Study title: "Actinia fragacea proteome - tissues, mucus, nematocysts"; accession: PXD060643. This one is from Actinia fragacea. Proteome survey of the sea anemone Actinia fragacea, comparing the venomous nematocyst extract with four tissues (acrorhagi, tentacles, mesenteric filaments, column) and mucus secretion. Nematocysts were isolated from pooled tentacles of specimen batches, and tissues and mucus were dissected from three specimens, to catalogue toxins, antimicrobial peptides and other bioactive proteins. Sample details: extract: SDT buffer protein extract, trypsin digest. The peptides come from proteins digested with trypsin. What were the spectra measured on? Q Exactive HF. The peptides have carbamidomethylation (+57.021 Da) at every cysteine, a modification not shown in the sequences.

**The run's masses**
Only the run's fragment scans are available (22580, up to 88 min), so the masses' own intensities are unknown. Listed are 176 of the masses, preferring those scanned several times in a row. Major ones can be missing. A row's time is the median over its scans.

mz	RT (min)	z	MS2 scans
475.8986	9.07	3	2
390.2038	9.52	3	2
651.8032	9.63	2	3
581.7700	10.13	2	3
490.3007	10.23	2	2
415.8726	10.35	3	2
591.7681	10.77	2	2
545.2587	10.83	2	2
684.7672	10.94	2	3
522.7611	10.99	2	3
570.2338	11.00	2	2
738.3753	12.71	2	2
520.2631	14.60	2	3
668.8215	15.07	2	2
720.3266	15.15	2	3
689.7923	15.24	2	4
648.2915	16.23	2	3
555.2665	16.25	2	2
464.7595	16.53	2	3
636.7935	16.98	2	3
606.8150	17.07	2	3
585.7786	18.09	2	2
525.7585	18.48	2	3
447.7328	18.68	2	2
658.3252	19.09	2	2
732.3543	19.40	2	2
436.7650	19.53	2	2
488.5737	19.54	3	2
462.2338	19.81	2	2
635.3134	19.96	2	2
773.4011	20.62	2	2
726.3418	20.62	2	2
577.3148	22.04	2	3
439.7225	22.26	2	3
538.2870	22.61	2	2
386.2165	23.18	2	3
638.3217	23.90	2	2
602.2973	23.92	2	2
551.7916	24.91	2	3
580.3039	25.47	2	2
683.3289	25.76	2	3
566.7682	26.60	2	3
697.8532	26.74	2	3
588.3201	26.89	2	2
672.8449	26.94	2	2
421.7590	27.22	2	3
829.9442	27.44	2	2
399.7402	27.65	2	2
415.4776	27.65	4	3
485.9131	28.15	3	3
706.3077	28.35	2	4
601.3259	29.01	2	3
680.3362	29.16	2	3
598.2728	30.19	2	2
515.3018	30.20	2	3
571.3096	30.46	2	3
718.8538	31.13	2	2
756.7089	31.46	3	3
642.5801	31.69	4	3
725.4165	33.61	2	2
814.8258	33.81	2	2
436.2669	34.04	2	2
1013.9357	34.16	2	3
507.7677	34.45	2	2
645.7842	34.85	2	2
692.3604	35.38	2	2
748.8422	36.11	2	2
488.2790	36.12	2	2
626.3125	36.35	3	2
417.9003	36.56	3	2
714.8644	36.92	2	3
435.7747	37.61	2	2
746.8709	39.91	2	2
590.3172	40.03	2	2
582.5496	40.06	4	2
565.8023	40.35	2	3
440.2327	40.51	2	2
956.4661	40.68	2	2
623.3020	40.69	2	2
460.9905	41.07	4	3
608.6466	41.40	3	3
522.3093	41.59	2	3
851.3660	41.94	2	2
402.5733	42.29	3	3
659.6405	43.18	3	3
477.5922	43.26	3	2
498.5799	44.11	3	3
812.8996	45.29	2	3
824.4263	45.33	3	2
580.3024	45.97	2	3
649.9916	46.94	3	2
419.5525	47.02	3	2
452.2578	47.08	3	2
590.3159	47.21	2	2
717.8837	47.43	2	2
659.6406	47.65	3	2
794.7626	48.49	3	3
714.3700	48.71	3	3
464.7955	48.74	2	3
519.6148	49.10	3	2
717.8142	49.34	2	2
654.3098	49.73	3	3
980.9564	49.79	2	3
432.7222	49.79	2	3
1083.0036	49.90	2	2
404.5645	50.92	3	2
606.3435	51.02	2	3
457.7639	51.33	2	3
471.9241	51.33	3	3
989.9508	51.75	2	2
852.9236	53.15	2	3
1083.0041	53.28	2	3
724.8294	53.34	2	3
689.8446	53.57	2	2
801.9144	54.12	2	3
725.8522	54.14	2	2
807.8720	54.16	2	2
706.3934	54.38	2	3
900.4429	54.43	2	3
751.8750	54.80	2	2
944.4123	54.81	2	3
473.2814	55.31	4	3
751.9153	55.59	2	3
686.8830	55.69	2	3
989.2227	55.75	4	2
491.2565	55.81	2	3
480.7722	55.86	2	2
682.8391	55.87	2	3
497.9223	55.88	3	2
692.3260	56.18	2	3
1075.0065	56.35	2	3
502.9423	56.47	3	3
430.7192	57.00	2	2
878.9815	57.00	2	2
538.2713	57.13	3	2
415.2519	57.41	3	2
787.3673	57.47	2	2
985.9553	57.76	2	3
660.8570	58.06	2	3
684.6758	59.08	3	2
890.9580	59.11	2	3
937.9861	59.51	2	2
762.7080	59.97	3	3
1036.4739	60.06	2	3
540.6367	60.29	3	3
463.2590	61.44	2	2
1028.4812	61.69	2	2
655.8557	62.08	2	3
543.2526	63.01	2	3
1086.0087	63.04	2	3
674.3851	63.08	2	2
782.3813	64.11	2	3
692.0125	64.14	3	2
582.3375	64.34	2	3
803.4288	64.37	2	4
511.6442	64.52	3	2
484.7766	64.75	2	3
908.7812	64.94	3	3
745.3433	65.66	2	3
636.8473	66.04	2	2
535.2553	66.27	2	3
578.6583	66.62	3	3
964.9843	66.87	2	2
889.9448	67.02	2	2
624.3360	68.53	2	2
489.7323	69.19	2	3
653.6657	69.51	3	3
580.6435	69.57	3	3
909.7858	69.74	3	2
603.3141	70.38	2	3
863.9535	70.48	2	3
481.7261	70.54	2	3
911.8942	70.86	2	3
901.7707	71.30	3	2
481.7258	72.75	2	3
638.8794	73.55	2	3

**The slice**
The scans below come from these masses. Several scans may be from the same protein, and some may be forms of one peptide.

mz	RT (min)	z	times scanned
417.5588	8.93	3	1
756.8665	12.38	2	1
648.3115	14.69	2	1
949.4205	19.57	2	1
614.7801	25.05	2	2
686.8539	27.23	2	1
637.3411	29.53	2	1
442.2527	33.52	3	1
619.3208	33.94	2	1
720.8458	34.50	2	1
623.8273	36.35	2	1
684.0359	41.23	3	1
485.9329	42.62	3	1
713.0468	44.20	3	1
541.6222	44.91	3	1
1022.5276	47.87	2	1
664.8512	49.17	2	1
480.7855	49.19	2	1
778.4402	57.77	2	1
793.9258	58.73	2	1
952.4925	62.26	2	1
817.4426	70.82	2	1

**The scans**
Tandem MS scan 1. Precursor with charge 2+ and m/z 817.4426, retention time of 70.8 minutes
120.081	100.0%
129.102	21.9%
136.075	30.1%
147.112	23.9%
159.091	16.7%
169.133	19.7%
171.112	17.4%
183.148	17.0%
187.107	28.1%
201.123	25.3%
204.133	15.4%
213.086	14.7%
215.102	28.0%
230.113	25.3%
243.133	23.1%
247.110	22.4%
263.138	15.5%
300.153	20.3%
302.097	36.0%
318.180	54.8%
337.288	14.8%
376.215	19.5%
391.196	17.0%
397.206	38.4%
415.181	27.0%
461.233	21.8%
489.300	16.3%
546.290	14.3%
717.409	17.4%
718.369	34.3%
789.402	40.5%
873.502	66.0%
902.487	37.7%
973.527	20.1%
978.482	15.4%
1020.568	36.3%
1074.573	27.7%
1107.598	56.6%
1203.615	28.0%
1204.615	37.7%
Candidate peptides:
  IGFIETAIASAVEQGK: 0.99
Fragment assignments:
120.081	100.0% (immonium F)
129.102	21.9% (y1-H2O)
136.075	30.1% (n/a)
147.112	23.9% (y1)
159.091	16.7% (n/a)
169.133	19.7% (n/a)
171.112	17.4% (b2)
183.148	17.0% (n/a)
187.107	28.1% (y2-NH3)
201.123	25.3% (n/a)
204.133	15.4% (y2)
213.086	14.7% (n/a)
215.102	28.0% (n/a)
230.113	25.3% (int(ASA))
243.133	23.1% (n/a)
247.110	22.4% (n/a)
263.138	15.5% (n/a)
300.153	20.3% (int(AVE))
302.097	36.0% (n/a)
318.180	54.8% (b3)
337.288	14.8% (n/a)
376.215	19.5% (n/a)
391.196	17.0% (n/a)
397.206	38.4% (n/a)
415.181	27.0% (n/a)
461.233	21.8% (y4)
489.300	16.3% (n/a)
546.290	14.3% (n/a)
717.409	17.4% (n/a)
718.369	34.3% (y7)
789.402	40.5% (y8)
873.502	66.0% (n/a)
902.487	37.7% (y9)
973.527	20.1% (y10)
978.482	15.4% (n/a)
1020.568	36.3% (n/a)
1074.573	27.7% (b11)
1107.598	56.6% (n/a)
1203.615	28.0% (y12)
1204.615	37.7% (y12 M+1)

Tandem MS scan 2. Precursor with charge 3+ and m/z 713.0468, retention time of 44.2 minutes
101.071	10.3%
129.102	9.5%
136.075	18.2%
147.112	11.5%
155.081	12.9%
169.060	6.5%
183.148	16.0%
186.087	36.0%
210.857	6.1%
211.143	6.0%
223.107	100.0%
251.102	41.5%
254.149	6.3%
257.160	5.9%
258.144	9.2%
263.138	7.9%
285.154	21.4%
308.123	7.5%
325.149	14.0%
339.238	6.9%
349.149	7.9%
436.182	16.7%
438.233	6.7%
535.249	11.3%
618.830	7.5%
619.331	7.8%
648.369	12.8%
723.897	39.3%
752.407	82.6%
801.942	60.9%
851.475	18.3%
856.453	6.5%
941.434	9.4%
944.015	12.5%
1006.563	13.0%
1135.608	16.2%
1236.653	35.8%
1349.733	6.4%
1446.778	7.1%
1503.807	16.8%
Candidate peptides:
  SYGQVVGPITETTRPLYQK: 0.99
Fragment assignments:
101.071	10.3% (immonium Q)
129.102	9.5% (y1-H2O)
136.075	18.2% (immonium Y)
147.112	11.5% (y1)
155.081	12.9% (int(GP))
169.060	6.5% (n/a)
183.148	16.0% (int(PI-CO))
186.087	36.0% (int(GQ))
210.857	6.1% (n/a)
211.143	6.0% (int(PI))
223.107	100.0% (a2)
251.102	41.5% (b2)
254.149	6.3% (int(VGP))
257.160	5.9% (y2-H2O)
258.144	9.2% (y2-NH3)
263.138	7.9% (n/a)
285.154	21.4% (int(GQV))
308.123	7.5% (b3)
325.149	14.0% (n/a)
339.238	6.9% (n/a)
349.149	7.9% (int(YGQ))
436.182	16.7% (b4)
438.233	6.7% (y3)
535.249	11.3% (b5)
618.830	7.5% (y10^2+)
619.331	7.8% (y10^2+ M+1)
648.369	12.8% (y5)
723.897	39.3% (y12^2+)
752.407	82.6% (y13^2+)
801.942	60.9% (y14^2+)
851.475	18.3% (y15^2+)
856.453	6.5% (n/a)
941.434	9.4% (n/a)
944.015	12.5% (y17^2+)
1006.563	13.0% (y8)
1135.608	16.2% (y9)
1236.653	35.8% (y10)
1349.733	6.4% (y11)
1446.778	7.1% (y12)
1503.807	16.8% (y13)

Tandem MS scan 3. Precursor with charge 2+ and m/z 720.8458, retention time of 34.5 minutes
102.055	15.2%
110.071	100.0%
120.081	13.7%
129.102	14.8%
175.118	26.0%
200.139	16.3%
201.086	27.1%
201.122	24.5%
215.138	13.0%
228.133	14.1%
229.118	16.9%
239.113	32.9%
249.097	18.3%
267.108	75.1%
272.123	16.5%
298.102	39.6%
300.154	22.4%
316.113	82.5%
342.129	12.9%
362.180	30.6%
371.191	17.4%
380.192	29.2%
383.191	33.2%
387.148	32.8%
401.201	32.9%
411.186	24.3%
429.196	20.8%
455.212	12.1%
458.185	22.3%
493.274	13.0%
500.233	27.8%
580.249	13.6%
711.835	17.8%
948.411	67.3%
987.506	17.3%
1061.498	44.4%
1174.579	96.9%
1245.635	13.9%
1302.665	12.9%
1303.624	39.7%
Candidate peptides:
  HELLGNWEESAR: 0.90
Fragment assignments:
102.055	15.2% (immonium E)
110.071	100.0% (immonium H)
120.081	13.7% (n/a)
129.102	14.8% (n/a)
175.118	26.0% (y1)
200.139	16.3% (n/a)
201.086	27.1% (n/a)
201.122	24.5% (n/a)
215.138	13.0% (n/a)
228.133	14.1% (n/a)
229.118	16.9% (n/a)
239.113	32.9% (a2)
249.097	18.3% (b2-H2O)
267.108	75.1% (b2)
272.123	16.5% (n/a)
298.102	39.6% (n/a)
300.154	22.4% (n/a)
316.113	82.5% (n/a)
342.129	12.9% (n/a)
362.180	30.6% (b3-H2O)
371.191	17.4% (n/a)
380.192	29.2% (b3)
383.191	33.2% (n/a)
387.148	32.8% (n/a)
401.201	32.9% (n/a)
411.186	24.3% (n/a)
429.196	20.8% (n/a)
455.212	12.1% (n/a)
458.185	22.3% (n/a)
493.274	13.0% (b4)
500.233	27.8% (n/a)
580.249	13.6% (n/a)
711.835	17.8% (precursor-H2O^2+)
948.411	67.3% (y8)
987.506	17.3% (n/a)
1061.498	44.4% (y9)
1174.579	96.9% (y10)
1245.635	13.9% (n/a)
1302.665	12.9% (n/a)
1303.624	39.7% (y11)

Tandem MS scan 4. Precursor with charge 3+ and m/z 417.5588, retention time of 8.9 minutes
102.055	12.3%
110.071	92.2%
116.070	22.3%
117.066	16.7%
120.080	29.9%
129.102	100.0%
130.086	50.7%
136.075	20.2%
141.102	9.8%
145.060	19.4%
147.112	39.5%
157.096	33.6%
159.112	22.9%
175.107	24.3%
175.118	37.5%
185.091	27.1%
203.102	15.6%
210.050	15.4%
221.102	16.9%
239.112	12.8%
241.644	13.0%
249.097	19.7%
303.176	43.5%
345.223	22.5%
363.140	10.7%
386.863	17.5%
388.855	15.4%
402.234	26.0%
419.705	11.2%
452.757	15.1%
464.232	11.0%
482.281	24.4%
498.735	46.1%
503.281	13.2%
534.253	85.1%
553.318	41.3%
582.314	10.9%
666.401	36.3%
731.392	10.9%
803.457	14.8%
Candidate peptides:
  SGTTTHLAHGLR: 0.99
Fragment assignments:
102.055	12.3% (n/a)
110.071	92.2% (immonium H)
116.070	22.3% (n/a)
117.066	16.7% (a2)
120.080	29.9% (n/a)
129.102	100.0% (n/a)
130.086	50.7% (n/a)
136.075	20.2% (n/a)
141.102	9.8% (n/a)
145.060	19.4% (b2)
147.112	39.5% (n/a)
157.096	33.6% (n/a)
159.112	22.9% (n/a)
175.107	24.3% (n/a)
175.118	37.5% (y1)
185.091	27.1% (n/a)
203.102	15.6% (n/a)
210.050	15.4% (n/a)
221.102	16.9% (n/a)
239.112	12.8% (n/a)
241.644	13.0% (y4^2+)
249.097	19.7% (n/a)
303.176	43.5% (n/a)
345.223	22.5% (y3)
363.140	10.7% (n/a)
386.863	17.5% (n/a)
388.855	15.4% (n/a)
402.234	26.0% (y7^2+)
419.705	11.2% (n/a)
452.757	15.1% (y8^2+)
464.232	11.0% (n/a)
482.281	24.4% (y4)
498.735	46.1% (n/a)
503.281	13.2% (y9^2+)
534.253	85.1% (n/a)
553.318	41.3% (y5)
582.314	10.9% (y11^2+)
666.401	36.3% (y6)
731.392	10.9% (n/a)
803.457	14.8% (y7)

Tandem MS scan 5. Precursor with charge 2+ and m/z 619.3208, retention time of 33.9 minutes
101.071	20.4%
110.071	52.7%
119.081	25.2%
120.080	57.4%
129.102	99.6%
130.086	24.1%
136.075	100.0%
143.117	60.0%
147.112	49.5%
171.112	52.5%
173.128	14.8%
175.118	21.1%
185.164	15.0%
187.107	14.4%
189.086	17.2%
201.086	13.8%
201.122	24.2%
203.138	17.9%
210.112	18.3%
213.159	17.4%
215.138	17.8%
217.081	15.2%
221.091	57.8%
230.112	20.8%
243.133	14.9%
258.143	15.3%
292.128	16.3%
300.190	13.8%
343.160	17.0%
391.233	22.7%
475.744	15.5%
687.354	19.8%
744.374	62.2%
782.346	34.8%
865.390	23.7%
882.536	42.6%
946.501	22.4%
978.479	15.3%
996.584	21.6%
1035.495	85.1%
Candidate peptides:
  YGAPPHAGGGIGLA: 0.75
Fragment assignments:
101.071	20.4% (n/a)
110.071	52.7% (immonium H)
119.081	25.2% (n/a)
120.080	57.4% (n/a)
129.102	99.6% (n/a)
130.086	24.1% (n/a)
136.075	100.0% (immonium Y)
143.117	60.0% (n/a)
147.112	49.5% (n/a)
171.112	52.5% (n/a)
173.128	14.8% (n/a)
175.118	21.1% (n/a)
185.164	15.0% (n/a)
187.107	14.4% (n/a)
189.086	17.2% (n/a)
201.086	13.8% (n/a)
201.122	24.2% (n/a)
203.138	17.9% (y2)
210.112	18.3% (n/a)
213.159	17.4% (n/a)
215.138	17.8% (n/a)
217.081	15.2% (n/a)
221.091	57.8% (b2)
230.112	20.8% (n/a)
243.133	14.9% (n/a)
258.143	15.3% (n/a)
292.128	16.3% (b3)
300.190	13.8% (n/a)
343.160	17.0% (n/a)
391.233	22.7% (n/a)
475.744	15.5% (n/a)
687.354	19.8% (n/a)
744.374	62.2% (n/a)
782.346	34.8% (n/a)
865.390	23.7% (b10)
882.536	42.6% (n/a)
946.501	22.4% (y11)
978.479	15.3% (b11)
996.584	21.6% (n/a)
1035.495	85.1% (b12)

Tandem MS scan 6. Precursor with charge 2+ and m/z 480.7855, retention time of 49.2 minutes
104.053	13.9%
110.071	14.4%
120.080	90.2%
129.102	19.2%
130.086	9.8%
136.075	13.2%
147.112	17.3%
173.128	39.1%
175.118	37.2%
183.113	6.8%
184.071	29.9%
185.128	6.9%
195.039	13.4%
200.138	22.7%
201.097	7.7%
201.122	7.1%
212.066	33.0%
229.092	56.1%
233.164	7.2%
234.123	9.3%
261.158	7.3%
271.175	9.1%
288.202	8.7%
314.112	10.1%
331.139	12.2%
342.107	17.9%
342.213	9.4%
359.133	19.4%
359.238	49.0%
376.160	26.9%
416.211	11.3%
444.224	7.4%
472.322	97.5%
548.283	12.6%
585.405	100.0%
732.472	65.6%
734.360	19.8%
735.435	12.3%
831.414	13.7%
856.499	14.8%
Candidate peptides:
  NNFLIAIR: 0.99
Fragment assignments:
104.053	13.9% (n/a)
110.071	14.4% (n/a)
120.080	90.2% (immonium F)
129.102	19.2% (n/a)
130.086	9.8% (n/a)
136.075	13.2% (n/a)
147.112	17.3% (n/a)
173.128	39.1% (n/a)
175.118	37.2% (y1)
183.113	6.8% (n/a)
184.071	29.9% (n/a)
185.128	6.9% (int(IA))
195.039	13.4% (n/a)
200.138	22.7% (n/a)
201.097	7.7% (a2)
201.122	7.1% (n/a)
212.066	33.0% (b2-NH3)
229.092	56.1% (b2)
233.164	7.2% (int(FL-CO))
234.123	9.3% (n/a)
261.158	7.3% (int(FL))
271.175	9.1% (y2-NH3)
288.202	8.7% (y2)
314.112	10.1% (n/a)
331.139	12.2% (n/a)
342.107	17.9% (n/a)
342.213	9.4% (y3-NH3)
359.133	19.4% (b3-NH3)
359.238	49.0% (y3)
376.160	26.9% (b3)
416.211	11.3% (n/a)
444.224	7.4% (n/a)
472.322	97.5% (y4)
548.283	12.6% (n/a)
585.405	100.0% (y5)
732.472	65.6% (y6)
734.360	19.8% (n/a)
735.435	12.3% (n/a)
831.414	13.7% (n/a)
856.499	14.8% (n/a)

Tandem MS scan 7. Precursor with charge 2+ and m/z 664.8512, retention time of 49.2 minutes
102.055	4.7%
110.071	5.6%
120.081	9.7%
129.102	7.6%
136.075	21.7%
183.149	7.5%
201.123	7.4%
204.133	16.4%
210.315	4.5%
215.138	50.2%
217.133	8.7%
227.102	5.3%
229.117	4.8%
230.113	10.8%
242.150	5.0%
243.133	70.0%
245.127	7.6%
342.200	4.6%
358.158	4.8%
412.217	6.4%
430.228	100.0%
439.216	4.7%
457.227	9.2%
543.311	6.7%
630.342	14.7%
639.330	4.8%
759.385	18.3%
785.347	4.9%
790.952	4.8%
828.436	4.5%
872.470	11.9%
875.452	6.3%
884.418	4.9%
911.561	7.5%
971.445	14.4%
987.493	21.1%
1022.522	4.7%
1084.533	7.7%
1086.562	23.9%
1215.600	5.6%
Candidate peptides: unidentified

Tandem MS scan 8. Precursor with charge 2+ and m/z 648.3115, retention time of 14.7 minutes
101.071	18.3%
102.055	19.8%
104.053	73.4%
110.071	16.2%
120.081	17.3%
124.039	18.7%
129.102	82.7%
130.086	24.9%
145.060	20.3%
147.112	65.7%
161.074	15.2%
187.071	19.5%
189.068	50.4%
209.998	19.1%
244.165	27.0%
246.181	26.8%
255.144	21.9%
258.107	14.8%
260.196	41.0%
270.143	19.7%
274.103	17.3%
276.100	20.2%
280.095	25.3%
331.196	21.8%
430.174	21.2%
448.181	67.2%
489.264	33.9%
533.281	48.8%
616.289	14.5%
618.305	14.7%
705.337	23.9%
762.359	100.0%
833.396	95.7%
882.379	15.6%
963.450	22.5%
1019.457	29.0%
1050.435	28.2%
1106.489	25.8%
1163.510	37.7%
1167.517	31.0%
Candidate peptides:
  KGVESDMSSEVK: 0.90
Fragment assignments:
101.071	18.3% (n/a)
102.055	19.8% (immonium E)
104.053	73.4% (immonium M)
110.071	16.2% (n/a)
120.081	17.3% (n/a)
124.039	18.7% (n/a)
129.102	82.7% (y1-H2O)
130.086	24.9% (y1-NH3)
145.060	20.3% (n/a)
147.112	65.7% (y1)
161.074	15.2% (n/a)
187.071	19.5% (n/a)
189.068	50.4% (n/a)
209.998	19.1% (n/a)
244.165	27.0% (n/a)
246.181	26.8% (y2)
255.144	21.9% (n/a)
258.107	14.8% (n/a)
260.196	41.0% (n/a)
270.143	19.7% (n/a)
274.103	17.3% (n/a)
276.100	20.2% (n/a)
280.095	25.3% (n/a)
331.196	21.8% (n/a)
430.174	21.2% (n/a)
448.181	67.2% (n/a)
489.264	33.9% (n/a)
533.281	48.8% (n/a)
616.289	14.5% (b6)
618.305	14.7% (n/a)
705.337	23.9% (n/a)
762.359	100.0% (n/a)
833.396	95.7% (n/a)
882.379	15.6% (y8)
963.450	22.5% (n/a)
1019.457	29.0% (n/a)
1050.435	28.2% (b10)
1106.489	25.8% (n/a)
1163.510	37.7% (n/a)
1167.517	31.0% (y11)

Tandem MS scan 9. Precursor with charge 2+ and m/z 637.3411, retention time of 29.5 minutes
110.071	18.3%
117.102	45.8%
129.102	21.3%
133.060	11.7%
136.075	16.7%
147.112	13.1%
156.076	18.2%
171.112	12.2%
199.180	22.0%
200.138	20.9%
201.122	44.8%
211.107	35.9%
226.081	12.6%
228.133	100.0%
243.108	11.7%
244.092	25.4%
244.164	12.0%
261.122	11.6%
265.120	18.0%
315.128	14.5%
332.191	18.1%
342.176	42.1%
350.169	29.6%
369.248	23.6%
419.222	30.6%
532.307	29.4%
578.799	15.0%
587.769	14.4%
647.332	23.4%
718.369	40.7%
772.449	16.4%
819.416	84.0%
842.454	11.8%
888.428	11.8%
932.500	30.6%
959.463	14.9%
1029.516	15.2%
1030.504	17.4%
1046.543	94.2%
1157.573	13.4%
Candidate peptides:
  VQNLTADLSGQK: 0.99
Fragment assignments:
110.071	18.3% (n/a)
117.102	45.8% (n/a)
129.102	21.3% (y1-H2O)
133.060	11.7% (n/a)
136.075	16.7% (n/a)
147.112	13.1% (y1)
156.076	18.2% (n/a)
171.112	12.2% (n/a)
199.180	22.0% (n/a)
200.138	20.9% (a2)
201.122	44.8% (int(LS))
211.107	35.9% (b2-NH3)
226.081	12.6% (n/a)
228.133	100.0% (b2)
243.108	11.7% (int(QN))
244.092	25.4% (n/a)
244.164	12.0% (n/a)
261.122	11.6% (n/a)
265.120	18.0% (n/a)
315.128	14.5% (n/a)
332.191	18.1% (y3)
342.176	42.1% (b3)
350.169	29.6% (n/a)
369.248	23.6% (n/a)
419.222	30.6% (y4)
532.307	29.4% (y5)
578.799	15.0% (y11-H2O^2+)
587.769	14.4% (n/a)
647.332	23.4% (y6)
718.369	40.7% (y7)
772.449	16.4% (n/a)
819.416	84.0% (y8)
842.454	11.8% (n/a)
888.428	11.8% (n/a)
932.500	30.6% (y9)
959.463	14.9% (n/a)
1029.516	15.2% (y10-NH3)
1030.504	17.4% (n/a)
1046.543	94.2% (y10)
1157.573	13.4% (y11-NH3)

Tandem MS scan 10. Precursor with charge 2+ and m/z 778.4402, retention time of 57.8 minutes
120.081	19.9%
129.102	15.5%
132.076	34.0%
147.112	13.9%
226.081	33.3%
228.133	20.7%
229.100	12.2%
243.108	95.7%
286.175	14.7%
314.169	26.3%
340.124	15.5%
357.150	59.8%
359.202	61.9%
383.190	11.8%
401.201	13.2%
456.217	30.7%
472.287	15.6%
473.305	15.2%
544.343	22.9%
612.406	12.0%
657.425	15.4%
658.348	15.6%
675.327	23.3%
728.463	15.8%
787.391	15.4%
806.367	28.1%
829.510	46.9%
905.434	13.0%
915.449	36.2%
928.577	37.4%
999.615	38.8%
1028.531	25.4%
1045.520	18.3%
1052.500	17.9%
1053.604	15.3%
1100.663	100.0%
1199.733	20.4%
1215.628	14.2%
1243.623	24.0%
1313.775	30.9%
Candidate peptides:
  NQNVTAVTAIANIVK: 0.99
Fragment assignments:
120.081	19.9% (n/a)
129.102	15.5% (y1-H2O)
132.076	34.0% (n/a)
147.112	13.9% (y1)
226.081	33.3% (b2-NH3)
228.133	20.7% (int(NI))
229.100	12.2% (n/a)
243.108	95.7% (b2)
286.175	14.7% (int(TAI))
314.169	26.3% (n/a)
340.124	15.5% (b3-NH3)
357.150	59.8% (b3)
359.202	61.9% (n/a)
383.190	11.8% (n/a)
401.201	13.2% (n/a)
456.217	30.7% (b4)
472.287	15.6% (n/a)
473.305	15.2% (y4)
544.343	22.9% (y5)
612.406	12.0% (n/a)
657.425	15.4% (y6)
658.348	15.6% (n/a)
675.327	23.3% (n/a)
728.463	15.8% (y7)
787.391	15.4% (n/a)
806.367	28.1% (n/a)
829.510	46.9% (y8)
905.434	13.0% (n/a)
915.449	36.2% (n/a)
928.577	37.4% (y9)
999.615	38.8% (y10)
1028.531	25.4% (n/a)
1045.520	18.3% (n/a)
1052.500	17.9% (n/a)
1053.604	15.3% (n/a)
1100.663	100.0% (y11)
1199.733	20.4% (y12)
1215.628	14.2% (n/a)
1243.623	24.0% (n/a)
1313.775	30.9% (y13)
Another precursor seems to contribute: KVIISAPSADAPMFVMGVNEEK [z=3] - b6 = 612.406; y6 = 675.327; y7 = 806.367; y8 = 905.434; y9 = 1052.500

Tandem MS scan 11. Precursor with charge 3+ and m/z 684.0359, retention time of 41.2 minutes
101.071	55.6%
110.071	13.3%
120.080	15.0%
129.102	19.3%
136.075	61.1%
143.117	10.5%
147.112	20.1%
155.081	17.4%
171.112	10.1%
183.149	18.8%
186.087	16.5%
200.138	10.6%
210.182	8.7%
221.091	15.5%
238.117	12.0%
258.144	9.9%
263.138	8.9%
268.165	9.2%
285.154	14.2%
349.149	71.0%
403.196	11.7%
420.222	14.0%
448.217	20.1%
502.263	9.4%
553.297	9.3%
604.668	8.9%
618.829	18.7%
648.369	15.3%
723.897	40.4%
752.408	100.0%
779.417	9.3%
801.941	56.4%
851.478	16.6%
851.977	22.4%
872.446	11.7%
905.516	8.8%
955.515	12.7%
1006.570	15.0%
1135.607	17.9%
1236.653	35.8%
Compared with scan 2, the neutral mass is about 87.03 Da lighter. The peaks in common include scan 2's y8, y9, y10, y10^2+, y12^2+, y13^2+, y14^2+ and y15^2+. Shifted by that mass: that scan's b3 to 221.091 (b2 here), b4 to 349.149 (b3 here), b5 to 448.217 (b4 here).
Candidate peptides:
  YGQVVGPITETTRPLYQK: 0.99
Fragment assignments:
101.071	55.6% (immonium Q)
110.071	13.3% (n/a)
120.080	15.0% (n/a)
129.102	19.3% (y1-H2O)
136.075	61.1% (immonium Y)
143.117	10.5% (n/a)
147.112	20.1% (y1)
155.081	17.4% (int(GP))
171.112	10.1% (n/a)
183.149	18.8% (n/a)
186.087	16.5% (int(GQ))
200.138	10.6% (n/a)
210.182	8.7% (n/a)
221.091	15.5% (b2)
238.117	12.0% (n/a)
258.144	9.9% (y2-NH3)
263.138	8.9% (n/a)
268.165	9.2% (int(GPI))
285.154	14.2% (int(GQV))
349.149	71.0% (b3)
403.196	11.7% (n/a)
420.222	14.0% (y3-H2O)
448.217	20.1% (b4)
502.263	9.4% (int(PLYQ))
553.297	9.3% (n/a)
604.668	8.9% (n/a)
618.829	18.7% (y10^2+)
648.369	15.3% (y5)
723.897	40.4% (y12^2+)
752.408	100.0% (y13^2+)
779.417	9.3% (n/a)
801.941	56.4% (y14^2+)
851.478	16.6% (y15^2+)
851.977	22.4% (y15^2+ M+1)
872.446	11.7% (n/a)
905.516	8.8% (y7)
955.515	12.7% (n/a)
1006.570	15.0% (y8)
1135.607	17.9% (y9)
1236.653	35.8% (y10)

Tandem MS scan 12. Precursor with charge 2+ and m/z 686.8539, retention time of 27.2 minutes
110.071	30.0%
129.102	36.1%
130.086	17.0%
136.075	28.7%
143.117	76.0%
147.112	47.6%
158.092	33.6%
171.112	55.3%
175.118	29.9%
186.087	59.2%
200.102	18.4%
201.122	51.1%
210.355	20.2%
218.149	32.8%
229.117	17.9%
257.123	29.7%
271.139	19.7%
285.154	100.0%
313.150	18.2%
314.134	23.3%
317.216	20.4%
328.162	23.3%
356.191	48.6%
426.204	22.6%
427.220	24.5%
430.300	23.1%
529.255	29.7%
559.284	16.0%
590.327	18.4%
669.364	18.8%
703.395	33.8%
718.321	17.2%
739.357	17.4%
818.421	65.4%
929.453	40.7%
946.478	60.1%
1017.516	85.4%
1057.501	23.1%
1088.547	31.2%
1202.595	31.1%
Candidate peptides:
  AVNAAQDSADLVAK: 0.99
Fragment assignments:
110.071	30.0% (n/a)
129.102	36.1% (y1-H2O)
130.086	17.0% (y1-NH3)
136.075	28.7% (n/a)
143.117	76.0% (a2)
147.112	47.6% (y1)
158.092	33.6% (int(NA-CO))
171.112	55.3% (b2)
175.118	29.9% (n/a)
186.087	59.2% (int(NA))
200.102	18.4% (int(AQ))
201.122	51.1% (y2-NH3)
210.355	20.2% (n/a)
218.149	32.8% (y2)
229.117	17.9% (int(DL))
257.123	29.7% (int(NAA))
271.139	19.7% (int(AAQ))
285.154	100.0% (b3)
313.150	18.2% (n/a)
314.134	23.3% (n/a)
317.216	20.4% (y3)
328.162	23.3% (n/a)
356.191	48.6% (b4)
426.204	22.6% (n/a)
427.220	24.5% (n/a)
430.300	23.1% (y4)
529.255	29.7% (n/a)
559.284	16.0% (n/a)
590.327	18.4% (n/a)
669.364	18.8% (n/a)
703.395	33.8% (y7)
718.321	17.2% (n/a)
739.357	17.4% (n/a)
818.421	65.4% (y8)
929.453	40.7% (y9-NH3)
946.478	60.1% (y9)
1017.516	85.4% (y10)
1057.501	23.1% (n/a)
1088.547	31.2% (y11)
1202.595	31.1% (y12)

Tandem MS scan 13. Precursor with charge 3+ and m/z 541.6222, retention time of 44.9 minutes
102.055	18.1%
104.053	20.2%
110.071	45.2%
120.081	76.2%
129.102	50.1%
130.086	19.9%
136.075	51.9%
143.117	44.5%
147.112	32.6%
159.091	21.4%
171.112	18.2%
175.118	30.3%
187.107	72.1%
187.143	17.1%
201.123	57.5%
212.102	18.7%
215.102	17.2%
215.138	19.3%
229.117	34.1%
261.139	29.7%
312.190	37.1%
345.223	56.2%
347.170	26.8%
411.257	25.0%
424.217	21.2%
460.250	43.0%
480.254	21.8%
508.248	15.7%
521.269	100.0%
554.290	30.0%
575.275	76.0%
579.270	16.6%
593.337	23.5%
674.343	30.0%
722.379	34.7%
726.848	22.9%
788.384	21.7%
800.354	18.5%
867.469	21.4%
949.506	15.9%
Candidate peptides:
  IQEHLTLNVDDLGR: 0.99
Fragment assignments:
102.055	18.1% (immonium E)
104.053	20.2% (n/a)
110.071	45.2% (immonium H)
120.081	76.2% (n/a)
129.102	50.1% (n/a)
130.086	19.9% (n/a)
136.075	51.9% (n/a)
143.117	44.5% (n/a)
147.112	32.6% (n/a)
159.091	21.4% (n/a)
171.112	18.2% (n/a)
175.118	30.3% (y1)
187.107	72.1% (n/a)
187.143	17.1% (n/a)
201.123	57.5% (n/a)
212.102	18.7% (n/a)
215.102	17.2% (n/a)
215.138	19.3% (n/a)
229.117	34.1% (n/a)
261.139	29.7% (n/a)
312.190	37.1% (n/a)
345.223	56.2% (y3)
347.170	26.8% (n/a)
411.257	25.0% (n/a)
424.217	21.2% (n/a)
460.250	43.0% (y4)
480.254	21.8% (a4)
508.248	15.7% (b4)
521.269	100.0% (n/a)
554.290	30.0% (n/a)
575.275	76.0% (y5)
579.270	16.6% (n/a)
593.337	23.5% (n/a)
674.343	30.0% (y6)
722.379	34.7% (b6)
726.848	22.9% (n/a)
788.384	21.7% (y7)
800.354	18.5% (n/a)
867.469	21.4% (n/a)
949.506	15.9% (b8)

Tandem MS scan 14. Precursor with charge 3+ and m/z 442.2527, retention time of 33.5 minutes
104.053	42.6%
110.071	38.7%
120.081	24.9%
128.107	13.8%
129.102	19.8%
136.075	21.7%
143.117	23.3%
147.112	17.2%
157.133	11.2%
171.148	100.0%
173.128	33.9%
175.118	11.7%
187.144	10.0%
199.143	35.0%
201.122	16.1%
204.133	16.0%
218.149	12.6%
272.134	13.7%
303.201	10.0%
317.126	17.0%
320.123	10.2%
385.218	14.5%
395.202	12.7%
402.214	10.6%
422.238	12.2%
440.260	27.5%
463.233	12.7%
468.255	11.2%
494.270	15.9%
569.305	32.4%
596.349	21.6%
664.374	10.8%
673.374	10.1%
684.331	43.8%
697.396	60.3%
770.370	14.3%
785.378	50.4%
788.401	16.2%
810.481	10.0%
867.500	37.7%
Candidate peptides:
  VVAGMGITGVHVGK: 0.99
Fragment assignments:
104.053	42.6% (immonium M)
110.071	38.7% (immonium H)
120.081	24.9% (n/a)
128.107	13.8% (n/a)
129.102	19.8% (y1-H2O)
136.075	21.7% (n/a)
143.117	23.3% (n/a)
147.112	17.2% (y1)
157.133	11.2% (n/a)
171.148	100.0% (a2)
173.128	33.9% (n/a)
175.118	11.7% (n/a)
187.144	10.0% (n/a)
199.143	35.0% (b2)
201.122	16.1% (n/a)
204.133	16.0% (y2)
218.149	12.6% (n/a)
272.134	13.7% (n/a)
303.201	10.0% (y3)
317.126	17.0% (int(AGMG))
320.123	10.2% (n/a)
385.218	14.5% (n/a)
395.202	12.7% (int(TGVH))
402.214	10.6% (n/a)
422.238	12.2% (n/a)
440.260	27.5% (y4)
463.233	12.7% (n/a)
468.255	11.2% (n/a)
494.270	15.9% (n/a)
569.305	32.4% (n/a)
596.349	21.6% (y6)
664.374	10.8% (n/a)
673.374	10.1% (n/a)
684.331	43.8% (n/a)
697.396	60.3% (y7)
770.370	14.3% (n/a)
785.378	50.4% (n/a)
788.401	16.2% (n/a)
810.481	10.0% (y8)
867.500	37.7% (y9)

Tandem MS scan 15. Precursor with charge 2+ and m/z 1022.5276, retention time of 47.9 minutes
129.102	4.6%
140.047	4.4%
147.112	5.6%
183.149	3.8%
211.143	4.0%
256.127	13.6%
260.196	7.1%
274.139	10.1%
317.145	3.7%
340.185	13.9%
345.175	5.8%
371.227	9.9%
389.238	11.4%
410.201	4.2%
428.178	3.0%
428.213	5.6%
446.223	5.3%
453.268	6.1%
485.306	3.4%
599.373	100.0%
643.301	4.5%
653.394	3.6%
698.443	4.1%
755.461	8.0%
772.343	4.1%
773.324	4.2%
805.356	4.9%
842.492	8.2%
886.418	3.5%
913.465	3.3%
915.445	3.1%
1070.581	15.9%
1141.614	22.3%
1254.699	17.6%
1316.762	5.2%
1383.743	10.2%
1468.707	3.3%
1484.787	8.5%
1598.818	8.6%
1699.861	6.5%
Candidate peptides:
  SSVATNTELANNSGVPIEIK: 0.99
Fragment assignments:
129.102	4.6% (y1-H2O)
140.047	4.4% (n/a)
147.112	5.6% (y1)
183.149	3.8% (int(PI-CO))
211.143	4.0% (int(PI))
256.127	13.6% (b3-H2O)
260.196	7.1% (y2)
274.139	10.1% (b3)
317.145	3.7% (int(TNT))
340.185	13.9% (int(PIE))
345.175	5.8% (b4)
371.227	9.9% (y3-H2O)
389.238	11.4% (y3)
410.201	4.2% (n/a)
428.178	3.0% (n/a)
428.213	5.6% (b5-H2O)
446.223	5.3% (b5)
453.268	6.1% (int(PIEI))
485.306	3.4% (n/a)
599.373	100.0% (y5)
643.301	4.5% (b7-H2O)
653.394	3.6% (n/a)
698.443	4.1% (y6)
755.461	8.0% (y7)
772.343	4.1% (b8-H2O)
773.324	4.2% (b8-NH3)
805.356	4.9% (n/a)
842.492	8.2% (y8)
886.418	3.5% (b9-NH3)
913.465	3.3% (n/a)
915.445	3.1% (n/a)
1070.581	15.9% (y10)
1141.614	22.3% (y11)
1254.699	17.6% (y12)
1316.762	5.2% (n/a)
1383.743	10.2% (y13)
1468.707	3.3% (n/a)
1484.787	8.5% (y14)
1598.818	8.6% (y15)
1699.861	6.5% (y16)

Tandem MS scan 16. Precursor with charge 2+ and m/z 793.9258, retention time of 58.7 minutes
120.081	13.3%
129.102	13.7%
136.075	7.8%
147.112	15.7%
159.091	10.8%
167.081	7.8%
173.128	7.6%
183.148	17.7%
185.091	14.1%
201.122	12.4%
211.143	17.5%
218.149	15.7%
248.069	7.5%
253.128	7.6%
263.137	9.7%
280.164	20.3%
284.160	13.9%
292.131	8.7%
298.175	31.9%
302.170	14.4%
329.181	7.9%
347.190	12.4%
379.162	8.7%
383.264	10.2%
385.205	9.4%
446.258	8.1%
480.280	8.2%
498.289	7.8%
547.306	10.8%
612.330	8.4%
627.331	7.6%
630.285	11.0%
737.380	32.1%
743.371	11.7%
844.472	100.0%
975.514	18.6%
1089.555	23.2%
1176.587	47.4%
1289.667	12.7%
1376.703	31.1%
Candidate peptides:
  LPSLSNMPSLTVEAK: 0.99
Fragment assignments:
120.081	13.3% (n/a)
129.102	13.7% (y1-H2O)
136.075	7.8% (n/a)
147.112	15.7% (y1)
159.091	10.8% (n/a)
167.081	7.8% (int(PS-H2O))
173.128	7.6% (n/a)
183.148	17.7% (a2)
185.091	14.1% (int(PS))
201.122	12.4% (y2-NH3)
211.143	17.5% (b2)
218.149	15.7% (y2)
248.069	7.5% (n/a)
253.128	7.6% (n/a)
263.137	9.7% (n/a)
280.164	20.3% (b3-H2O)
284.160	13.9% (int(SLT-H2O))
292.131	8.7% (n/a)
298.175	31.9% (b3)
302.170	14.4% (int(SLT))
329.181	7.9% (y3-H2O)
347.190	12.4% (y3)
379.162	8.7% (n/a)
383.264	10.2% (n/a)
385.205	9.4% (int(PSLS))
446.258	8.1% (y4)
480.280	8.2% (b5-H2O)
498.289	7.8% (b5)
547.306	10.8% (y5)
612.330	8.4% (b6)
627.331	7.6% (int(PSLTVE))
630.285	11.0% (int(PSLSNM))
737.380	32.1% (y14^2+)
743.371	11.7% (b7)
844.472	100.0% (y8)
975.514	18.6% (y9)
1089.555	23.2% (y10)
1176.587	47.4% (y11)
1289.667	12.7% (y12)
1376.703	31.1% (y13)

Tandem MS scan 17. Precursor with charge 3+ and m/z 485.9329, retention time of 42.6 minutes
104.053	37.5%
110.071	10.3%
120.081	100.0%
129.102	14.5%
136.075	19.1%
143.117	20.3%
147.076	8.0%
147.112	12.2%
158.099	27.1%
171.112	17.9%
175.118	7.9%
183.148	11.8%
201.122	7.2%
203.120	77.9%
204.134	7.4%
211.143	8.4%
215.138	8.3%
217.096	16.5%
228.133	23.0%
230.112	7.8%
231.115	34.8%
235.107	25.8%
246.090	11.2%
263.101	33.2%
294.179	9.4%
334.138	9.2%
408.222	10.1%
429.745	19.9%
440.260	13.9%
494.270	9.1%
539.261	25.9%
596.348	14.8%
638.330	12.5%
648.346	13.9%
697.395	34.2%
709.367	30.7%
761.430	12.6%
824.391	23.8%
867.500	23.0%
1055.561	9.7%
Relative to scan 14, this peptide measures about 131.04 Da heavier. Shared peaks include scan 14's y1, y2, y4, y6, y7 and y9.
Candidate peptides:
  MVVAGMGITGVHVGK: 0.99
Fragment assignments:
104.053	37.5% (immonium M)
110.071	10.3% (immonium H)
120.081	100.0% (n/a)
129.102	14.5% (y1-H2O)
136.075	19.1% (n/a)
143.117	20.3% (n/a)
147.076	8.0% (n/a)
147.112	12.2% (y1)
158.099	27.1% (n/a)
171.112	17.9% (n/a)
175.118	7.9% (n/a)
183.148	11.8% (n/a)
201.122	7.2% (n/a)
203.120	77.9% (a2)
204.134	7.4% (y2)
211.143	8.4% (n/a)
215.138	8.3% (n/a)
217.096	16.5% (n/a)
228.133	23.0% (int(VAG))
230.112	7.8% (n/a)
231.115	34.8% (b2)
235.107	25.8% (n/a)
246.090	11.2% (int(GMG))
263.101	33.2% (n/a)
294.179	9.4% (n/a)
334.138	9.2% (n/a)
408.222	10.1% (n/a)
429.745	19.9% (n/a)
440.260	13.9% (y4)
494.270	9.1% (n/a)
539.261	25.9% (n/a)
596.348	14.8% (y6)
638.330	12.5% (n/a)
648.346	13.9% (n/a)
697.395	34.2% (y7)
709.367	30.7% (n/a)
761.430	12.6% (n/a)
824.391	23.8% (n/a)
867.500	23.0% (y9)
1055.561	9.7% (y11)

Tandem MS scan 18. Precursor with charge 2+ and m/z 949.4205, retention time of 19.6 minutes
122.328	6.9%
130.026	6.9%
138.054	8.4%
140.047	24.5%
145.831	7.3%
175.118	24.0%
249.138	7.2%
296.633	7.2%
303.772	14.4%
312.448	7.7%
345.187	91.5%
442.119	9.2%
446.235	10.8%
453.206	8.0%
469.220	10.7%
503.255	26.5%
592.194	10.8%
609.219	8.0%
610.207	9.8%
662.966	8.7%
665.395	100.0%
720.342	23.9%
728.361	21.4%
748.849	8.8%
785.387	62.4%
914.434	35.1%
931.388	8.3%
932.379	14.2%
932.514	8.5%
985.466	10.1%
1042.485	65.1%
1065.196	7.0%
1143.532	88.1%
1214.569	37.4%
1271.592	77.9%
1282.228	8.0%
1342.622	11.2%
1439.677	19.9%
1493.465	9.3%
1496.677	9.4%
Candidate peptides:
  DGNDGPAGATGPEGPQGTSGR: 0.90
Fragment assignments:
122.328	6.9% (n/a)
130.026	6.9% (n/a)
138.054	8.4% (n/a)
140.047	24.5% (n/a)
145.831	7.3% (n/a)
175.118	24.0% (y1)
249.138	7.2% (n/a)
296.633	7.2% (n/a)
303.772	14.4% (n/a)
312.448	7.7% (n/a)
345.187	91.5% (n/a)
442.119	9.2% (b5-NH3)
446.235	10.8% (n/a)
453.206	8.0% (n/a)
469.220	10.7% (n/a)
503.255	26.5% (n/a)
592.194	10.8% (n/a)
609.219	8.0% (b7-H2O)
610.207	9.8% (b7-NH3)
662.966	8.7% (n/a)
665.395	100.0% (n/a)
720.342	23.9% (y16^2+)
728.361	21.4% (n/a)
748.849	8.8% (y17^2+)
785.387	62.4% (n/a)
914.434	35.1% (n/a)
931.388	8.3% (n/a)
932.379	14.2% (n/a)
932.514	8.5% (n/a)
985.466	10.1% (y10)
1042.485	65.1% (y11)
1065.196	7.0% (n/a)
1143.532	88.1% (y12)
1214.569	37.4% (y13)
1271.592	77.9% (y14)
1282.228	8.0% (n/a)
1342.622	11.2% (y15)
1439.677	19.9% (y16)
1493.465	9.3% (n/a)
1496.677	9.4% (n/a)

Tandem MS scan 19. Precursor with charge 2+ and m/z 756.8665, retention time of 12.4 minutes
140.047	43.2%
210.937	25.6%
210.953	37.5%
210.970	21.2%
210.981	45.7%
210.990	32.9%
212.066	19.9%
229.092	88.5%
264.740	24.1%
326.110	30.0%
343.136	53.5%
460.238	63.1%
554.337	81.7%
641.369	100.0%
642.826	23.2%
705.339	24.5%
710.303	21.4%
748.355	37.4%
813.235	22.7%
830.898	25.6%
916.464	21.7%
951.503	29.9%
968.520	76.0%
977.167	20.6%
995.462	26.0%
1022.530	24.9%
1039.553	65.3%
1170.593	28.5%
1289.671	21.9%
Candidate peptides:
  NNNMANNVSPGRPK: 0.90
Fragment assignments:
140.047	43.2% (n/a)
210.937	25.6% (n/a)
210.953	37.5% (n/a)
210.970	21.2% (n/a)
210.981	45.7% (n/a)
210.990	32.9% (n/a)
212.066	19.9% (b2-NH3)
229.092	88.5% (b2)
264.740	24.1% (n/a)
326.110	30.0% (b3-NH3)
343.136	53.5% (b3)
460.238	63.1% (n/a)
554.337	81.7% (y5)
641.369	100.0% (y6)
642.826	23.2% (y12^2+)
705.339	24.5% (n/a)
710.303	21.4% (n/a)
748.355	37.4% (precursor-NH3^2+)
813.235	22.7% (n/a)
830.898	25.6% (n/a)
916.464	21.7% (n/a)
951.503	29.9% (y9-NH3)
968.520	76.0% (y9)
977.167	20.6% (n/a)
995.462	26.0% (n/a)
1022.530	24.9% (y10-NH3)
1039.553	65.3% (y10)
1170.593	28.5% (y11)
1289.671	21.9% (n/a)

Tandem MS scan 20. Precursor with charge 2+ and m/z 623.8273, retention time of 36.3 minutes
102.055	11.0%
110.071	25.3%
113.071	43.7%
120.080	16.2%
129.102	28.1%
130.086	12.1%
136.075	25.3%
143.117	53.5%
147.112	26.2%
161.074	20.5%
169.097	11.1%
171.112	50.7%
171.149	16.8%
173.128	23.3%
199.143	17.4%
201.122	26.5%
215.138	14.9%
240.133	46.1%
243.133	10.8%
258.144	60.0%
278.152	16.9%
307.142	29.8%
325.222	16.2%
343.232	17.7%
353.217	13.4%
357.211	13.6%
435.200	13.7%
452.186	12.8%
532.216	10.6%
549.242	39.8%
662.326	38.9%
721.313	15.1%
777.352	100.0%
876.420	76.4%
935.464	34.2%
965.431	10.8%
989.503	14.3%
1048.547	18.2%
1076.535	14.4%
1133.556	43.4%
Candidate peptides:
  IGSLVDINQCK: 0.99
Fragment assignments:
102.055	11.0% (n/a)
110.071	25.3% (n/a)
113.071	43.7% (n/a)
120.080	16.2% (n/a)
129.102	28.1% (y1-H2O)
130.086	12.1% (y1-NH3)
136.075	25.3% (n/a)
143.117	53.5% (a2)
147.112	26.2% (y1)
161.074	20.5% (n/a)
169.097	11.1% (n/a)
171.112	50.7% (b2)
171.149	16.8% (n/a)
173.128	23.3% (int(SL-CO))
199.143	17.4% (n/a)
201.122	26.5% (int(SL))
215.138	14.9% (n/a)
240.133	46.1% (b3-H2O)
243.133	10.8% (n/a)
258.144	60.0% (b3)
278.152	16.9% (n/a)
307.142	29.8% (y2)
325.222	16.2% (n/a)
343.232	17.7% (n/a)
353.217	13.4% (b4-H2O)
357.211	13.6% (int(GSLV))
435.200	13.7% (y3)
452.186	12.8% (n/a)
532.216	10.6% (y4-NH3)
549.242	39.8% (y4)
662.326	38.9% (y5)
721.313	15.1% (n/a)
777.352	100.0% (y6)
876.420	76.4% (y7)
935.464	34.2% (n/a)
965.431	10.8% (n/a)
989.503	14.3% (y8)
1048.547	18.2% (n/a)
1076.535	14.4% (y9)
1133.556	43.4% (y10)

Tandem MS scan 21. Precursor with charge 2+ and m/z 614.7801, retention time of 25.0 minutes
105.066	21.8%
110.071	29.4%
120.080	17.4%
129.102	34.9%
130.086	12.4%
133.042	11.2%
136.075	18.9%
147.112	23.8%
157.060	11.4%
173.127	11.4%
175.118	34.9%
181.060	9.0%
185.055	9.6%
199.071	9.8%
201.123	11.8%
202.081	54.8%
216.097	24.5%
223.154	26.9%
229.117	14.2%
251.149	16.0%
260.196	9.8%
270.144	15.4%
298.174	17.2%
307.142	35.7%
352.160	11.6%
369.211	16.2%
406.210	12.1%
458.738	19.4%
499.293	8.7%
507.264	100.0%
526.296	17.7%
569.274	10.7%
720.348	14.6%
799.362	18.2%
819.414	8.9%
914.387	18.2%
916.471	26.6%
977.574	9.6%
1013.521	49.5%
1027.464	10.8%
Candidate peptides:
  SNLDTEYVCK: 0.99
Fragment assignments:
105.066	21.8% (n/a)
110.071	29.4% (n/a)
120.080	17.4% (n/a)
129.102	34.9% (y1-H2O)
130.086	12.4% (y1-NH3)
133.042	11.2% (immonium C(cam))
136.075	18.9% (immonium Y)
147.112	23.8% (y1)
157.060	11.4% (n/a)
173.127	11.4% (n/a)
175.118	34.9% (n/a)
181.060	9.0% (n/a)
185.055	9.6% (b2-NH3)
199.071	9.8% (n/a)
201.123	11.8% (n/a)
202.081	54.8% (b2)
216.097	24.5% (n/a)
223.154	26.9% (n/a)
229.117	14.2% (n/a)
251.149	16.0% (n/a)
260.196	9.8% (n/a)
270.144	15.4% (n/a)
298.174	17.2% (n/a)
307.142	35.7% (y2)
352.160	11.6% (n/a)
369.211	16.2% (n/a)
406.210	12.1% (y3)
458.738	19.4% (n/a)
499.293	8.7% (n/a)
507.264	100.0% (n/a)
526.296	17.7% (n/a)
569.274	10.7% (y4)
720.348	14.6% (n/a)
799.362	18.2% (y6)
819.414	8.9% (n/a)
914.387	18.2% (y7)
916.471	26.6% (n/a)
977.574	9.6% (n/a)
1013.521	49.5% (n/a)
1027.464	10.8% (y8)

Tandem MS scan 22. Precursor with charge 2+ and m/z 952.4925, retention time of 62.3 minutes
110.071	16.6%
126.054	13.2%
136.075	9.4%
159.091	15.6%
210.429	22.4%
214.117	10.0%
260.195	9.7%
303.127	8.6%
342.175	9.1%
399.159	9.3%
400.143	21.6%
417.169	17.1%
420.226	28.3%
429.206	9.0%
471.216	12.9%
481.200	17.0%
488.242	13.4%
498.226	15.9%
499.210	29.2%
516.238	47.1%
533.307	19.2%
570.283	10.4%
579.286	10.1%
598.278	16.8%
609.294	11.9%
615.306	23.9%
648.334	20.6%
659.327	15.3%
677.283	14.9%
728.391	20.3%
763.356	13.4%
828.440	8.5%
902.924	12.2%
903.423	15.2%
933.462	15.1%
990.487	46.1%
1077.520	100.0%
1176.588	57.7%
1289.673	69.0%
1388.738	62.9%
Candidate peptides:
  SSGANVVLVSGGIDDLCLK: 0.99
Fragment assignments:
110.071	16.6% (n/a)
126.054	13.2% (n/a)
136.075	9.4% (n/a)
159.091	15.6% (n/a)
210.429	22.4% (n/a)
214.117	10.0% (int(NV))
260.195	9.7% (y2)
303.127	8.6% (b4)
342.175	9.1% (int(GANV))
399.159	9.3% (b5-H2O)
400.143	21.6% (b5-NH3)
417.169	17.1% (b5)
420.226	28.3% (y3)
429.206	9.0% (n/a)
471.216	12.9% (n/a)
481.200	17.0% (n/a)
488.242	13.4% (a6)
498.226	15.9% (b6-H2O)
499.210	29.2% (b6-NH3)
516.238	47.1% (b6)
533.307	19.2% (y4)
570.283	10.4% (n/a)
579.286	10.1% (n/a)
598.278	16.8% (b7-NH3)
609.294	11.9% (n/a)
615.306	23.9% (b7)
648.334	20.6% (y5)
659.327	15.3% (n/a)
677.283	14.9% (n/a)
728.391	20.3% (b8)
763.356	13.4% (y6)
828.440	8.5% (y16-NH3^2+)
902.924	12.2% (n/a)
903.423	15.2% (n/a)
933.462	15.1% (y8)
990.487	46.1% (y9)
1077.520	100.0% (y10)
1176.588	57.7% (y11)
1289.673	69.0% (y12)
1388.738	62.9% (y13)

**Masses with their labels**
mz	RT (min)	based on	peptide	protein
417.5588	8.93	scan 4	SGTTTHLAHGLR	Cytochrome b-c1 complex subunit Rieske, mitochondrial (A0A6P8IF78)
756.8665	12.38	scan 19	NNNMANNVSPGRPK	FERM domain-containing protein 5-like (A0A6P8HMN5)
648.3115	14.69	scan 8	KGVESDMSSEVK	heme oxygenase (biliverdin-producing) (A0A6P8I4I4)
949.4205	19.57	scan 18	DGNDGPAGATGPEGPQGTSGR	Collagen alpha-1(I) chain-like isoform X1 (A0A6P8IAA5)
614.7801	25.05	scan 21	SNLDTEYVCK	FERM domain-containing protein 5-like (A0A6P8HMN5)
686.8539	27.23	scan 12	AVNAAQDSADLVAK	T-complex protein 1 subunit alpha (A0A6P8H3E5)
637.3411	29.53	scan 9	VQNLTADLSGQK	Aspartate--tRNA ligase, cytoplasmic (A0A6P8IAA1)
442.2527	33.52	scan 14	VVAGMGITGVHVGK	Cytochrome b-c1 complex subunit Rieske, mitochondrial (A0A6P8IF78)
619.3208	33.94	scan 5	YGAPPHAGGGIGLA (uncertain)	Aspartate--tRNA ligase, cytoplasmic (A0A6P8IAA1), if the peptide is right
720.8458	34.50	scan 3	HELLGNWEESAR	Hsc70-interacting protein-like isoform X1 (A0A6P8H644)
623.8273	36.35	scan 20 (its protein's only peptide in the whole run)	IGSLVDINQCK	Protein mago nashi homolog (A0A6P8H409) (rests on one peptide)
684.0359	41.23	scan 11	YGQVVGPITETTRPLYQK	Lamina-associated polypeptide 2-like isoform X1 (A0A6P8IGT1)
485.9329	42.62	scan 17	MVVAGMGITGVHVGK	Cytochrome b-c1 complex subunit Rieske, mitochondrial (A0A6P8IF78)
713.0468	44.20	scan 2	SYGQVVGPITETTRPLYQK	Lamina-associated polypeptide 2-like isoform X1 (A0A6P8IGT1)
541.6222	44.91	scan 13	IQEHLTLNVDDLGR	T-complex protein 1 subunit alpha (A0A6P8H3E5)
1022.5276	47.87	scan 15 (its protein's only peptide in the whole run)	SSVATNTELANNSGVPIEIK	Stress response protein nst1-like (A0A6P8J0C4) (rests on one peptide)
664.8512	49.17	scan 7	unlabelled	-
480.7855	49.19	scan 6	NNFLIAIR	Sushi, von Willebrand factor type A, EGF and pentraxin domain-containing protein 1-like (A0A6P8HGW1)
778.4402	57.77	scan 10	NQNVTAVTAIANIVK	T-complex protein 1 subunit alpha (A0A6P8H3E5)
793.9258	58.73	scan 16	LPSLSNMPSLTVEAK	Sushi, von Willebrand factor type A, EGF and pentraxin domain-containing protein 1-like (A0A6P8HGW1)
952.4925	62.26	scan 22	SSGANVVLVSGGIDDLCLK	T-complex protein 1 subunit alpha (A0A6P8H3E5)
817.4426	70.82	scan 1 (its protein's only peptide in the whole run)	IGFIETAIASAVEQGK	Extended synaptotagmin-2-like (A0A6P8IFY4) (rests on one peptide)

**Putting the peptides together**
- Scans 2 and 11: 2 peptides of Lamina-associated polypeptide 2-like isoform X1 (LOC116301086, A0A6P8IGT1, Actinia tenebrosa). These scans cover residues 108-126 of its 306 residues.
- Scans 4, 14 and 17: 3 peptides of Cytochrome b-c1 complex subunit Rieske, mitochondrial (LOC116300614, A0A6P8IF78, Actinia tenebrosa). These scans cover residues 16-27 and 112-126 of its 269 residues.
- Scans 6 and 16: 2 peptides of Sushi, von Willebrand factor type A, EGF and pentraxin domain-containing protein 1-like (LOC116291189, A0A6P8HGW1, Actinia tenebrosa). These scans cover residues 558-565 and 648-662 of its 800 residues.
- Scans 10, 12, 13 and 22: 4 peptides of T-complex protein 1 subunit alpha (LOC116288248, A0A6P8H3E5, Actinia tenebrosa). These scans cover residues 25-39, 138-151, 286-304 and 459-472 of its 559 residues.
- Scans 19 and 21: 2 peptides of FERM domain-containing protein 5-like (LOC116294208, A0A6P8HMN5, Actinia tenebrosa). These scans cover residues 8-17 and 426-439 of its 505 residues.